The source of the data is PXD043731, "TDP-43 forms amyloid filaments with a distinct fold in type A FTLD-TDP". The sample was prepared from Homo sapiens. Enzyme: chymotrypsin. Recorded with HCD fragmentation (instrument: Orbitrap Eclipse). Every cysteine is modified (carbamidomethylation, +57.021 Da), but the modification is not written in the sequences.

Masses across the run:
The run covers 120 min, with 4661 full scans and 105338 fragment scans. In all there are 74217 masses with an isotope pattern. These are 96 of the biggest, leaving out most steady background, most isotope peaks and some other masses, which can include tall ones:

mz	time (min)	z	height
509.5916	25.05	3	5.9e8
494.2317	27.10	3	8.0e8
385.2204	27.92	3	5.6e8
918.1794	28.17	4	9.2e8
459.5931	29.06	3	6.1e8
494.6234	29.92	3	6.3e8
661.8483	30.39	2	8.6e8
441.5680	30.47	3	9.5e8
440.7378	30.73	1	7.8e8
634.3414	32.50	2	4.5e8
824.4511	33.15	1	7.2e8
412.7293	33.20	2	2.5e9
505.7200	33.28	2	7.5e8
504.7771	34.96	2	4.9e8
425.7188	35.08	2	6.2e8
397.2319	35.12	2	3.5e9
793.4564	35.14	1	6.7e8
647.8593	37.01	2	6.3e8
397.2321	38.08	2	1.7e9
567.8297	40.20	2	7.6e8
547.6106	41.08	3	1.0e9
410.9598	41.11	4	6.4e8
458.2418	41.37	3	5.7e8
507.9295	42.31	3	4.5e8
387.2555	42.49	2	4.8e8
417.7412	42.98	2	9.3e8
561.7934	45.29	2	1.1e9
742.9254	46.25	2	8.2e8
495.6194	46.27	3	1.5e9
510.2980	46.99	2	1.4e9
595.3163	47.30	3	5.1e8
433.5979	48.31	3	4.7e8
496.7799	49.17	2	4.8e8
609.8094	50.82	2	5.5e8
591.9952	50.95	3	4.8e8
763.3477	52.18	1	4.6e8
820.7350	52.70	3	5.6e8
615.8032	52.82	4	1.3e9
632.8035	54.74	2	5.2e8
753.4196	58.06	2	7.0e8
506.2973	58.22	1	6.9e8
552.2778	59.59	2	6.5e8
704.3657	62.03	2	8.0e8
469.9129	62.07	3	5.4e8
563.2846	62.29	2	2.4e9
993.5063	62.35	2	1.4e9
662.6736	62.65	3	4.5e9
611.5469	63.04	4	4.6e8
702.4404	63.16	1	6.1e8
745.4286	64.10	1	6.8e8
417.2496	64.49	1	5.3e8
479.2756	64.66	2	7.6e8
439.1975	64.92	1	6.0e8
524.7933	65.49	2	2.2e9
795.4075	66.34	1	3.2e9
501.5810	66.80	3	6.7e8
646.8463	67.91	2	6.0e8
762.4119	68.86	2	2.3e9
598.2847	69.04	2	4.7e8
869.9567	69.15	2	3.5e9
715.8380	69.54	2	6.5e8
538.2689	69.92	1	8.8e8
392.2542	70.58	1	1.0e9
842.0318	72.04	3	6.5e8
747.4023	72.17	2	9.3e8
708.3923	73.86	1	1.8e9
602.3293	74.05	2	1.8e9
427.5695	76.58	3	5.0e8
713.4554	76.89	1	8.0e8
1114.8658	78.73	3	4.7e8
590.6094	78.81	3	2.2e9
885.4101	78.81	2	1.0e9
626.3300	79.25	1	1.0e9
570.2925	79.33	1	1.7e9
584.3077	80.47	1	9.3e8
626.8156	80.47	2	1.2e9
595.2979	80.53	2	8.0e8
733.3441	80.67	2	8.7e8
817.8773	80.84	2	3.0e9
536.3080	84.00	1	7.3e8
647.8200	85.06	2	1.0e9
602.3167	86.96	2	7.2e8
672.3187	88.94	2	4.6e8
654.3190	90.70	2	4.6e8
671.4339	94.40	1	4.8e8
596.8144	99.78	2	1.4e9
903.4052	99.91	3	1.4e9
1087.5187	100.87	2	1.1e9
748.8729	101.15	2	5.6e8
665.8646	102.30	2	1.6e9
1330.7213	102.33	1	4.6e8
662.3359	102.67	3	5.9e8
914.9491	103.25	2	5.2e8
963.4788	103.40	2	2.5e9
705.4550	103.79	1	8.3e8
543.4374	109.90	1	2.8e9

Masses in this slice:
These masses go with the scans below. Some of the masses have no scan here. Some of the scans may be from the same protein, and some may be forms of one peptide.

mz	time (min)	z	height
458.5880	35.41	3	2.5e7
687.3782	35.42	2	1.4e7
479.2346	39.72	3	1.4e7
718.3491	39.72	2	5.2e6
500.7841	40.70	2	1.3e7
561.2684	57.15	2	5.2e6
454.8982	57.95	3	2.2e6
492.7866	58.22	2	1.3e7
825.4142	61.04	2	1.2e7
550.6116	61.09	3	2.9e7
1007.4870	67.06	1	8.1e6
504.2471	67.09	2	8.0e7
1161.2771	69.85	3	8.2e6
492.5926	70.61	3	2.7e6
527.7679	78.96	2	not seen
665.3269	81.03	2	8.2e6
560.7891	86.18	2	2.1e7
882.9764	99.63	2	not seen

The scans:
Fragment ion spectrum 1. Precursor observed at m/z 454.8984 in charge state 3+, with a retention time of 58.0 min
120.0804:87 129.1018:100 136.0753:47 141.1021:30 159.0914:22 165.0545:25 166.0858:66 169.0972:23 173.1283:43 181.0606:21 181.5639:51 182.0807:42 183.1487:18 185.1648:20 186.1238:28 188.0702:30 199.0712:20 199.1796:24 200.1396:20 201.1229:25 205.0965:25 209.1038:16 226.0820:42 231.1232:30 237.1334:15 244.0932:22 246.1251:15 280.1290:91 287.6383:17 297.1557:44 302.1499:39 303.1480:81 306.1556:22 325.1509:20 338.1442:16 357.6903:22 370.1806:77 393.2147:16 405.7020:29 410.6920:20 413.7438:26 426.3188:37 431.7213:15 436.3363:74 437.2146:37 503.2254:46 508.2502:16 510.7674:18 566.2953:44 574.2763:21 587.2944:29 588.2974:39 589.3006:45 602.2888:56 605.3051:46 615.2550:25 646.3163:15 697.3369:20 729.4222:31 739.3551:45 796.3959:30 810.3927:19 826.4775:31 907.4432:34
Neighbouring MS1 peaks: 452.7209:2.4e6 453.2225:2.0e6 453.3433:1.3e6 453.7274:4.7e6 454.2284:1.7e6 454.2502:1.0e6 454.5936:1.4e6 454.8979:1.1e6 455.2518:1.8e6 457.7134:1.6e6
Putative IDs: {"ENVLPAHVAEHF": "99%"}
Source protein: Adenylate cyclase type 2 (ADCY2, Q08462)
Peak labels: 166.0858 y1 +F; 303.1480 y2 +H; 503.2254 y4 +AE; 602.2888 y5 +V; 739.3551 y6 +H; 370.1806 y6^2+; 810.3927 y7 +A; 405.7020 y7^2+; 907.4432 y8 +P; 510.7674 y9^2+ +L; 244.0932 b2 +EN; 226.0820 b2-H2O; 325.1509 b3-H2O; 306.1556 internal PAH; 338.1442 internal AEH; 437.2146 internal HVAE; 605.3051 internal PAHVAE; 120.0804 F immonium

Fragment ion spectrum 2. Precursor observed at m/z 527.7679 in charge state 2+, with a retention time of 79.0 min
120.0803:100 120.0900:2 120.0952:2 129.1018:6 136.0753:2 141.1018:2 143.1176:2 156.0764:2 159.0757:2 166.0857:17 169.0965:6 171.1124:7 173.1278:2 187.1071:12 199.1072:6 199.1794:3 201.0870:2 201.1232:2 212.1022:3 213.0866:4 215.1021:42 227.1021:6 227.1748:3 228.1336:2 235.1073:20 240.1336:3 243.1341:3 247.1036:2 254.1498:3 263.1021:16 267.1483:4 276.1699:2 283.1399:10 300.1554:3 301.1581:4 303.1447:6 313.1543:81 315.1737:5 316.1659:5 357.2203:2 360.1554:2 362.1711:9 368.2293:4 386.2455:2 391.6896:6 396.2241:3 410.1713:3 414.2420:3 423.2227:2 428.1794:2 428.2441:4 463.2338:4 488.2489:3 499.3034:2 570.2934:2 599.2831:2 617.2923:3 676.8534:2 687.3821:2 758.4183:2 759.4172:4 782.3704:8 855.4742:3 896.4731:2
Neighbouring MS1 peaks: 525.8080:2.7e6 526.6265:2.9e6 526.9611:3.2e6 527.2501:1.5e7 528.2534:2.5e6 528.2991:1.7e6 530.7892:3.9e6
Putative IDs: {"ASIPDFKEF selected as M+1": "80%"}
Source protein: Adenylate cyclase type 2 (ADCY2, Q08462), if the peptide is right
Peak labels: 166.0857 y1 +F; 423.2227 y3 +KE; 570.2934 y4 +F; 782.3704 y6 +PD; 391.6896 y6^2+; 159.0757 b2 +AS; 254.1498 b3-H2O; 360.1554 internal PDF; 488.2489 internal PDFK; 617.2923 internal PDFKE; 120.0803 F immonium

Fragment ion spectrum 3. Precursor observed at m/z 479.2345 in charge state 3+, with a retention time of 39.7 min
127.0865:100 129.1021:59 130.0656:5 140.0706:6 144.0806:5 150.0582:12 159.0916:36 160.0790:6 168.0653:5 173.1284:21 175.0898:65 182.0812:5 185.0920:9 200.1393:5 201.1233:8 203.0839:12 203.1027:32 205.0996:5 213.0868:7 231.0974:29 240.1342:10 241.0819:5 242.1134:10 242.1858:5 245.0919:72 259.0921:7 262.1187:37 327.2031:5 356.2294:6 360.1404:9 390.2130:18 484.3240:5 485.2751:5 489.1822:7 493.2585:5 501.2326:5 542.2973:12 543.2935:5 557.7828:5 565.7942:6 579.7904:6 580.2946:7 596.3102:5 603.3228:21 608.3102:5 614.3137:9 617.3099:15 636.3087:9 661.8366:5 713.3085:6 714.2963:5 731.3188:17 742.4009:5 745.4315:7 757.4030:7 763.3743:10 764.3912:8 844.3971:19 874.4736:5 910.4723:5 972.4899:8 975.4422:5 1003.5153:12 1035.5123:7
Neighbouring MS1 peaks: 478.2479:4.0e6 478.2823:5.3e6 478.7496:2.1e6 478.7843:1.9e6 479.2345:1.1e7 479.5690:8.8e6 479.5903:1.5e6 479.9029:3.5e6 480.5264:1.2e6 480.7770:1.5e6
Putative IDs: {"AMTEEEKNIKWG": "99%"}
Source protein: Elongation factor Tu, mitochondrial (TUFM, P49411)
Peak labels: 262.1187 y2 +WG; 390.2130 y3 +K; 745.4315 y6 +KNI; 874.4736 y7 +E; 1003.5153 y8 +E; 617.3099 y10^2+ +TE; 203.0839 b2 +AM; 493.2585 y8-H2O^2+; 557.7828 y9-H2O^2+; 175.0898 a2; 356.2294 internal KNI; 360.1404 internal TEE; 484.3240 internal KNIK; 489.1822 internal TEEE; 159.0916 W immonium

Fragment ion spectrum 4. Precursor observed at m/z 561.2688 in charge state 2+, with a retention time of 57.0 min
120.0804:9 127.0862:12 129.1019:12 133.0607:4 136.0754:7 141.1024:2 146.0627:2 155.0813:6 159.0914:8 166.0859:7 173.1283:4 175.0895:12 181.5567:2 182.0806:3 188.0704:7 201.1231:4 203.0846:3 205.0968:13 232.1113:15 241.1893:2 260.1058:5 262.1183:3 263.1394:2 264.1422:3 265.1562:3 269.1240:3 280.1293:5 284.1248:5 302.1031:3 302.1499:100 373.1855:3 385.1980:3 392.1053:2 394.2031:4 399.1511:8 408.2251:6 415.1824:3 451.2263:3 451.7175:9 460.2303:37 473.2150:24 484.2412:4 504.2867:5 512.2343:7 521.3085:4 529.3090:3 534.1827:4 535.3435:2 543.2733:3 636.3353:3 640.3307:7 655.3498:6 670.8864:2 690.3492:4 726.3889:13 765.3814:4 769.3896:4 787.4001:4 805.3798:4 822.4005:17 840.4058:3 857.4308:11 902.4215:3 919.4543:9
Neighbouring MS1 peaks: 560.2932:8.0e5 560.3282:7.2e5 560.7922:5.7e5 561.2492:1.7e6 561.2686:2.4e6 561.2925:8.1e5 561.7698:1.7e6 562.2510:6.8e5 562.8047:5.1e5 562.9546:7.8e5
Putative IDs: {"AMPGEDLKFN": "99%"}
Source protein: Elongation factor Tu, mitochondrial (TUFM, P49411)
Peak labels: 133.0607 y1 +N; 280.1293 y2 +F; 408.2251 y3 +K; 521.3085 y4 +L; 636.3353 y5 +D; 765.3814 y6 +E; 822.4005 y7 +G; 919.4543 y8 +P; 460.2303 y8^2+; 203.0846 b2 +AM; 262.1183 y2-H2O; 504.2867 y4-NH3; 805.3798 y7-NH3; 902.4215 y8-NH3; 451.2263 y8-H2O^2+; 451.7175 y8-NH3^2+; 175.0895 a2; 284.1248 internal PGE; 399.1511 internal PGED; 415.1824 internal GEDL; 512.2343 internal PGEDL; 640.3307 internal PGEDLK; 120.0804 F immonium

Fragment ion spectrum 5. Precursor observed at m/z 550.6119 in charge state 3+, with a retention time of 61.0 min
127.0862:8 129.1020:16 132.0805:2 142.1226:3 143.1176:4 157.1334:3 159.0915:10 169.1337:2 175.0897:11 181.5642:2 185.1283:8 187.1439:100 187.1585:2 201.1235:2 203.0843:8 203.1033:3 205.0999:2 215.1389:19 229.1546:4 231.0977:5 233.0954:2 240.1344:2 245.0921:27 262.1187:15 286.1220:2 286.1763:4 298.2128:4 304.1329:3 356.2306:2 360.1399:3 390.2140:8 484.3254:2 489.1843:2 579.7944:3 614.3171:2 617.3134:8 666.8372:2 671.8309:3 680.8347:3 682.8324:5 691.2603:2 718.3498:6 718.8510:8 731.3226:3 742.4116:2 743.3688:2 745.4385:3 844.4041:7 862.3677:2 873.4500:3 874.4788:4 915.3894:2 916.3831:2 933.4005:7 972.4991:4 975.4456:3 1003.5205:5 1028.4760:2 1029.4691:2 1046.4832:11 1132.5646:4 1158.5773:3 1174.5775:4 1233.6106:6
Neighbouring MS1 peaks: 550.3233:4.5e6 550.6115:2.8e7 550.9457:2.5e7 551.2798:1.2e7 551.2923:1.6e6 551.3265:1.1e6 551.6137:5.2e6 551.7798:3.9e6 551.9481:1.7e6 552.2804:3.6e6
Relative to scan 3, this peptide measures about 214.13 Da heavier. Shared peaks include scan 3's y2, y3, y6, y7, y8 and y10^2+.
Putative IDs: {"TLAMTEEEKNIKWG": "99%"}
Source protein: Elongation factor Tu, mitochondrial (TUFM, P49411)
Peak labels: 262.1187 y2 +WG; 390.2140 y3 +K; 745.4385 y6 +KNI; 874.4788 y7 +E; 1003.5205 y8 +E; 1132.5646 y9 +E; 1233.6106 y10 +T; 617.3134 y10^2+; 682.8324 y11^2+ +M; 718.3498 y12^2+ +A; 215.1389 b2 +TL; 286.1763 b3 +A; 187.1439 a2; 157.1334 internal LA-CO; 175.0897 internal AM-CO; 185.1283 internal LA; 203.0843 internal AM; 203.1033 internal TE-CO; 205.0999 internal MT-CO; 231.0977 internal TE; 233.0954 internal MT; 286.1220 internal AMT-H2O; 304.1329 internal AMT; 356.2306 internal KNI; 360.1399 internal TEE; 484.3254 internal KNIK; 489.1843 internal TEEE; 159.0915 W immonium; 718.8510 y12^2+ M+1

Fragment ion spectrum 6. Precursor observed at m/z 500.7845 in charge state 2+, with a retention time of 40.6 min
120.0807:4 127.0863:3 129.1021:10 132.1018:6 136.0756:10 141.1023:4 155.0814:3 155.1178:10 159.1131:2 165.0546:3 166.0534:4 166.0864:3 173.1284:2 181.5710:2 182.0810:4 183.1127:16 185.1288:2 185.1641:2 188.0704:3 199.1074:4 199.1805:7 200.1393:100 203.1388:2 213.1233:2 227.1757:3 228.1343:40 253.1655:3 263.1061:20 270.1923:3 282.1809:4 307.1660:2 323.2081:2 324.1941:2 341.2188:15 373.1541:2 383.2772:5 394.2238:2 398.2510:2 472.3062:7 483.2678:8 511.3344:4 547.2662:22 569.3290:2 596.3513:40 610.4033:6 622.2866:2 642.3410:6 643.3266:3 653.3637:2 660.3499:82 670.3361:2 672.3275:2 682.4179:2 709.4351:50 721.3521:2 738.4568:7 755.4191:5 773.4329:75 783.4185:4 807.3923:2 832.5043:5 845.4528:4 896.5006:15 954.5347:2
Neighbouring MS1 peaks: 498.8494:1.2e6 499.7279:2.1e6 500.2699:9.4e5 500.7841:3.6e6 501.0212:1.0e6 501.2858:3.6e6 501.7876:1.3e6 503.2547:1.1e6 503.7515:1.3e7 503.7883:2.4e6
Putative IDs: {"NLILRQPM[+15.9949]": "98%"}
Source protein: Elongation factor Tu, mitochondrial (TUFM, P49411)
Peak labels: 166.0534 y1 +M[+15.9949]; 263.1061 y2 +P; 547.2662 y4 +RQ; 660.3499 y5 +L; 773.4329 y6 +I; 228.1343 b2 +NL; 341.2188 b3 +I; 610.4033 b5 +LR; 738.4568 b6 +Q; 199.1074 y2-CH4SO; 373.1541 y3-H2O; 483.2678 y4-CH4SO; 596.3513 y5-CH4SO; 643.3266 y5-NH3; 709.4351 y6-CH4SO; 323.2081 b3-H2O; 324.1941 b3-NH3; 200.1393 a2; 199.1805 internal LI-CO; 227.1757 internal LI; 270.1923 internal LR; 383.2772 internal ILR; 398.2510 internal LRQ; 511.3344 internal ILRQ

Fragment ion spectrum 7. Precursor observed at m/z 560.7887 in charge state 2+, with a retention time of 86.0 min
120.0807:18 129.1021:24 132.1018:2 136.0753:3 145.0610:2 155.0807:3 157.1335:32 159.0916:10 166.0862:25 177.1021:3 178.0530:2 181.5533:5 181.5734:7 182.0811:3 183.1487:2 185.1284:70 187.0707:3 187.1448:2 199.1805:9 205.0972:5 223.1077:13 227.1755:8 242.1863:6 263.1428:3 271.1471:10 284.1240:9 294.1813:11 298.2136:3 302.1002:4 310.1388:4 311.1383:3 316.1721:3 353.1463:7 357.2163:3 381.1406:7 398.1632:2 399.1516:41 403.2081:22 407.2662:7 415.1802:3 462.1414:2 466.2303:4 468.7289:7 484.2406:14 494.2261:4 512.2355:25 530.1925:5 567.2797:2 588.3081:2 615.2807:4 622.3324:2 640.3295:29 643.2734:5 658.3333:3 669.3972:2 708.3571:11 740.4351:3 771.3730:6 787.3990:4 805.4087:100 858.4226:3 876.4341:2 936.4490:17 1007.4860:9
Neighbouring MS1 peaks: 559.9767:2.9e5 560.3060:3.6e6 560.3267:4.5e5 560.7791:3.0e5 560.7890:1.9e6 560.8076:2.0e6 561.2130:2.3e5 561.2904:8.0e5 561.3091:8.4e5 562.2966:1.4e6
Putative IDs: {"LAMPGEDLKF": "99%"}
Source protein: Elongation factor Tu, mitochondrial (TUFM, P49411)
Peak labels: 166.0862 y1 +F; 294.1813 y2 +K; 407.2662 y3 +L; 708.3571 y6 +GED; 805.4087 y7 +P; 403.2081 y7^2+; 936.4490 y8 +M; 468.7289 y8^2+; 1007.4860 y9 +A; 185.1284 b2 +LA; 316.1721 b3 +M; 787.3990 y7-H2O; 157.1335 a2; 155.0807 internal PG; 187.0707 internal GE; 242.1863 internal LK; 284.1240 internal PGE; 302.1002 internal GED; 357.2163 internal DLK; 399.1516 internal PGED; 415.1802 internal GEDL; 512.2355 internal PGEDL; 640.3295 internal PGEDLK; 120.0807 F immonium

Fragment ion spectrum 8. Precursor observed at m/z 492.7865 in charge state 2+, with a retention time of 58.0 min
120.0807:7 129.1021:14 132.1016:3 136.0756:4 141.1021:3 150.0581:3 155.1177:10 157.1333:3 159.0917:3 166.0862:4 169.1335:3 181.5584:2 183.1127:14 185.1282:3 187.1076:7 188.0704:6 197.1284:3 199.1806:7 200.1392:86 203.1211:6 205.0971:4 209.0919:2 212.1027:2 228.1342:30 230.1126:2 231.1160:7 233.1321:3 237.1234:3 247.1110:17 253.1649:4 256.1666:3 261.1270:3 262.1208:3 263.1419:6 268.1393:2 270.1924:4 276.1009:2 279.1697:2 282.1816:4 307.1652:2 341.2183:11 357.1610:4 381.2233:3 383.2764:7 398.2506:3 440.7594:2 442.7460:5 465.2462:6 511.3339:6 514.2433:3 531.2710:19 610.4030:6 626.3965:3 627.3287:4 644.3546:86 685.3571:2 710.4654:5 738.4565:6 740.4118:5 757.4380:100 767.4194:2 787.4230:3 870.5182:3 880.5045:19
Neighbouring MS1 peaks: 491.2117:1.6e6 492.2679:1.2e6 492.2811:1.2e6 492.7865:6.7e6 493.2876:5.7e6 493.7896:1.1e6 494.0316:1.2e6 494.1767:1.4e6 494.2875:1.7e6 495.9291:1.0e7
Against scan 6, this peptide measures about 16.00 Da lighter. Shared peaks include that scan's b2, b3, b5 and b6. Shifted by that mass: that scan's y1 to 150.0581, y2 to 247.1110, y4 to 531.2710, y5 to 644.3546, y6 to 757.4380.
Putative IDs: {"NLILRQPM": "99%"}
Source protein: Elongation factor Tu, mitochondrial (TUFM, P49411)
Peak labels: 150.0581 y1 +M; 247.1110 y2 +P; 531.2710 y4 +RQ; 644.3546 y5 +L; 757.4380 y6 +I; 870.5182 y7 +L; 228.1342 b2 +NL; 341.2183 b3 +I; 610.4030 b5 +LR; 738.4565 b6 +Q; 357.1610 y3-H2O; 514.2433 y4-NH3; 627.3287 y5-NH3; 740.4118 y6-NH3; 200.1392 a2; 710.4654 a6; 270.1924 internal LR; 383.2764 internal ILR; 398.2506 internal LRQ; 511.3339 internal ILRQ

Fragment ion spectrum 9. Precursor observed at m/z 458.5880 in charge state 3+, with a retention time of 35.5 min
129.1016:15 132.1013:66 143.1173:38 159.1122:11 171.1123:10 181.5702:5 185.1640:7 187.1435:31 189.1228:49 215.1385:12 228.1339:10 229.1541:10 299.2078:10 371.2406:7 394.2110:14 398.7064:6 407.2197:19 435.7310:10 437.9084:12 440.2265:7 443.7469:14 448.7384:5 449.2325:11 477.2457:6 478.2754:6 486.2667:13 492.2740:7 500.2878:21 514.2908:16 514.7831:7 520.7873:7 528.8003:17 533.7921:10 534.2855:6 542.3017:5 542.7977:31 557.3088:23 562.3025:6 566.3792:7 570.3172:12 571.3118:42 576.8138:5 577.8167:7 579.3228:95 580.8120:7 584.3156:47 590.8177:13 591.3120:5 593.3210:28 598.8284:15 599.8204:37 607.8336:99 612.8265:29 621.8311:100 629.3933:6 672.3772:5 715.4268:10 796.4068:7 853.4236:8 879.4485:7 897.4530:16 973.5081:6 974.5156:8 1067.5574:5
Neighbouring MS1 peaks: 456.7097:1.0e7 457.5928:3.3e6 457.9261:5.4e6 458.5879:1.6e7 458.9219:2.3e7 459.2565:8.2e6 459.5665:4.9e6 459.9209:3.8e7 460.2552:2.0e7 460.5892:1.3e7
Putative IDs: {"TLRDGNRTIGTGL": "99%"}
Source protein: Elongation factor Tu, mitochondrial (TUFM, P49411)
Peak labels: 132.1013 y1 +L; 189.1228 y2 +G; 215.1385 b2 +TL; 371.2406 b3 +R; 486.2667 b4 +D; 407.2197 b7^2+ +GNR; 514.2908 b9^2+ +TI; 542.7977 b10^2+ +G; 593.3210 b11^2+ +T; 621.8311 b12^2+ +G; 171.1123 y2-H2O; 571.3118 y11-H2O^2+; 796.4068 b7-NH3; 398.7064 b7-NH3^2+; 897.4530 b8-NH3; 448.7384 b8-H2O^2+; 449.2325 b8-NH3^2+; 1067.5574 b10-NH3; 533.7921 b10-H2O^2+; 534.2855 b10-NH3^2+; 584.3156 b11-H2O^2+; 612.8265 b12-H2O^2+; 187.1435 a2

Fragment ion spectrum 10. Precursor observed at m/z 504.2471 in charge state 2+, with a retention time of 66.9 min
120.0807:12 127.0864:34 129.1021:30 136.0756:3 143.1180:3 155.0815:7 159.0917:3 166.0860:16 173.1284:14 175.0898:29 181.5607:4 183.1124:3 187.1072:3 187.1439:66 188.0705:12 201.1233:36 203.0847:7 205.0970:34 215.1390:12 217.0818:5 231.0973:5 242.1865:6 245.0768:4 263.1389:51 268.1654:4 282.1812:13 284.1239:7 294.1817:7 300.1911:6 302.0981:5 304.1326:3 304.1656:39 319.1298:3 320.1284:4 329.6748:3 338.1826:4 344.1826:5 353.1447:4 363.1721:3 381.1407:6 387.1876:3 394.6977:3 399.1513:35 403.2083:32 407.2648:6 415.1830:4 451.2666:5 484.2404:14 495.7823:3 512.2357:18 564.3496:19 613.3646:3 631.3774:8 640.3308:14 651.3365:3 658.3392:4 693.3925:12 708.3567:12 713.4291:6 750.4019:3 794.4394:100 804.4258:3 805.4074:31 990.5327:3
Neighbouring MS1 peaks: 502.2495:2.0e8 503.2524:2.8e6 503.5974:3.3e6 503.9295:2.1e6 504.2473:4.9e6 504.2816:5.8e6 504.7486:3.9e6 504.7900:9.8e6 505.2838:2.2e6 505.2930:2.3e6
Relative to scan 7, the neutral mass is about 113.08 Da lighter. Shared peaks include that scan's y1, y2, y3, y6, y7 and y7^2+. Shifted by that mass: scan 7's b3 to 203.0847 (b2 here).
Putative IDs: {"AMPGEDLKF": "99%"}
Source protein: Elongation factor Tu, mitochondrial (TUFM, P49411)
Peak labels: 166.0860 y1 +F; 294.1817 y2 +K; 407.2648 y3 +L; 651.3365 y5 +ED; 708.3567 y6 +G; 805.4074 y7 +P; 403.2083 y7^2+; 203.0847 b2 +AM; 394.6977 y7-NH3^2+; 175.0898 a2; 120.0807 F immonium

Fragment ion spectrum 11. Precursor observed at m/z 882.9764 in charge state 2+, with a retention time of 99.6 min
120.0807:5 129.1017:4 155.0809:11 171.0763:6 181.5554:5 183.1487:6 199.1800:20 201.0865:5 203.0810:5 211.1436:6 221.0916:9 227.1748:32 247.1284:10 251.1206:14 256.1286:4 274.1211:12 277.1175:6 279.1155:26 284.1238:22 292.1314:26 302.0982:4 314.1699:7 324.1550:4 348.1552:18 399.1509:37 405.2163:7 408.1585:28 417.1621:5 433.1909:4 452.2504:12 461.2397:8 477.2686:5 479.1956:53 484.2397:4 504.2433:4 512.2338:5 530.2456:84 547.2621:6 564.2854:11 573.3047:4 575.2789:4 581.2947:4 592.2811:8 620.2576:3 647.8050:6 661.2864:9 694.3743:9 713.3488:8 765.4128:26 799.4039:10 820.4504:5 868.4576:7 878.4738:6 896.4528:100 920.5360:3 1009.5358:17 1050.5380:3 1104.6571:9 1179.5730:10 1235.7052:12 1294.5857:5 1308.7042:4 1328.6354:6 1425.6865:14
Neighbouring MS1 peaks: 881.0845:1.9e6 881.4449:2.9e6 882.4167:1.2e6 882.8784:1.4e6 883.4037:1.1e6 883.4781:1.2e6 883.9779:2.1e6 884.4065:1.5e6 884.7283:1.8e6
Putative IDs: {"IILPPEKELAMPGEDL": "99%"}
Source protein: Elongation factor Tu, mitochondrial (TUFM, P49411)
Peak labels: 247.1284 y2 +DL; 433.1909 y4 +GE; 530.2456 y5 +P; 661.2864 y6 +M; 1328.6354 y12; 1425.6865 y13 +P; 713.3488 y13^2+; 227.1748 b2 +II; 920.5360 b8; 1104.6571 b10 +LA; 1235.7052 b11 +M; 512.2338 y5-H2O; 199.1800 a2; 284.1238 internal PGE; 302.0982 internal GED; 314.1699 internal ELA; 324.1550 internal PPE; 399.1509 internal PGED; 452.2504 internal PPEK; 484.2397 internal PEKE; 581.2947 internal PPEKE; 694.3743 internal PPEKEL

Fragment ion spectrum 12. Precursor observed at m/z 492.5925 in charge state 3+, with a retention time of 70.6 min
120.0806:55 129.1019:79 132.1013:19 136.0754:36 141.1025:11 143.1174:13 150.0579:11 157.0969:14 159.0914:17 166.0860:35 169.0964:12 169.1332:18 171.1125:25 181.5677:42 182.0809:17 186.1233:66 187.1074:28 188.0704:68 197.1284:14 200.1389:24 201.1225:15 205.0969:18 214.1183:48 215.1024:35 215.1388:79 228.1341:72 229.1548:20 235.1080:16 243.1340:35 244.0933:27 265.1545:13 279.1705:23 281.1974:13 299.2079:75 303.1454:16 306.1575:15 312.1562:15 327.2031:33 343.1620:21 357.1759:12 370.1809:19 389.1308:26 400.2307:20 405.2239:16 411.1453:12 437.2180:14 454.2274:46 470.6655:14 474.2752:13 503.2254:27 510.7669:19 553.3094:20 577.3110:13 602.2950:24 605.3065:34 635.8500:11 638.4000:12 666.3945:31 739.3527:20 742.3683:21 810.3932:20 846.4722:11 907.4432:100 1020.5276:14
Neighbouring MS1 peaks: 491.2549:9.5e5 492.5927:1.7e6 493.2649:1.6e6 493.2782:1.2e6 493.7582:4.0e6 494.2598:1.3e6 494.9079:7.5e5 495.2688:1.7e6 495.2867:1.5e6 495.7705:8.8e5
Relative to scan 1, this peptide measures about 113.08 Da heavier. The peaks in common include scan 1's y2, y4, y5, y6, y6^2+, y7, y8 and y9^2+. Shifted by that mass: that scan's b2 to 357.1759 (b3 here).
Putative IDs: {"LENVLPAHVAEHF": "99%"}
Source protein: Adenylate cyclase type 2 (ADCY2, Q08462)
Peak labels: 166.0860 y1 +F; 303.1454 y2 +H; 503.2254 y4 +AE; 602.2950 y5 +V; 739.3527 y6 +H; 370.1809 y6^2+; 810.3932 y7 +A; 907.4432 y8 +P; 454.2274 y8^2+; 1020.5276 y9 +L; 510.7669 y9^2+; 243.1340 b2 +LE; 357.1759 b3 +N; 215.1388 a2; 306.1575 internal PAH; 327.2031 internal NVL; 343.1620 internal ENV; 405.2239 internal PAHV; 437.2180 internal HVAE; 605.3065 internal PAHVAE; 120.0806 F immonium

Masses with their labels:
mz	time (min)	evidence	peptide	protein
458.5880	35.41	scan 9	TLRDGNRTIGTGL	TUFM
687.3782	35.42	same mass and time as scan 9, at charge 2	TLRDGNRTIGTGL	TUFM
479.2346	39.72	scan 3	AMTEEEKNIKWG	TUFM
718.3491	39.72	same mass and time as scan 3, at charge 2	AMTEEEKNIKWG	TUFM
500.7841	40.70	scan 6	NLILRQPM[+15.9949]	TUFM
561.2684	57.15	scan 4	AMPGEDLKFN	TUFM
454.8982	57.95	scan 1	ENVLPAHVAEHF	ADCY2
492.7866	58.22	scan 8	NLILRQPM	TUFM
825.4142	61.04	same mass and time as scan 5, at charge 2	TLAMTEEEKNIKWG	TUFM
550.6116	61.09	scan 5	TLAMTEEEKNIKWG	TUFM
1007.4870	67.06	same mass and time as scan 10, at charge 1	AMPGEDLKF	TUFM
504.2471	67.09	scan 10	AMPGEDLKF	TUFM
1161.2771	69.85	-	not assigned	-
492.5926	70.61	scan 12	LENVLPAHVAEHF	ADCY2
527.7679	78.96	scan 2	ASIPDFKEF selected as M+1 (uncertain)	ADCY2, if the peptide is right
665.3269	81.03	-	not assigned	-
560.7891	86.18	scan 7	LAMPGEDLKF	TUFM
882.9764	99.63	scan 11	IILPPEKELAMPGEDL	TUFM

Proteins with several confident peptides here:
- Scans 1 and 12: 2 peptides of Adenylate cyclase type 2 (ADCY2, Q08462). These scans cover residues 856-868 of its 1091 residues. Scan 2 may belong here too.
- Scans 3, 4, 5, 6, 7, 8, 9, 10 and 11: 8 peptides of Elongation factor Tu, mitochondrial (TUFM, P49411). These scans cover residues 392-417, 426-438 and 442-455 of its 455 residues.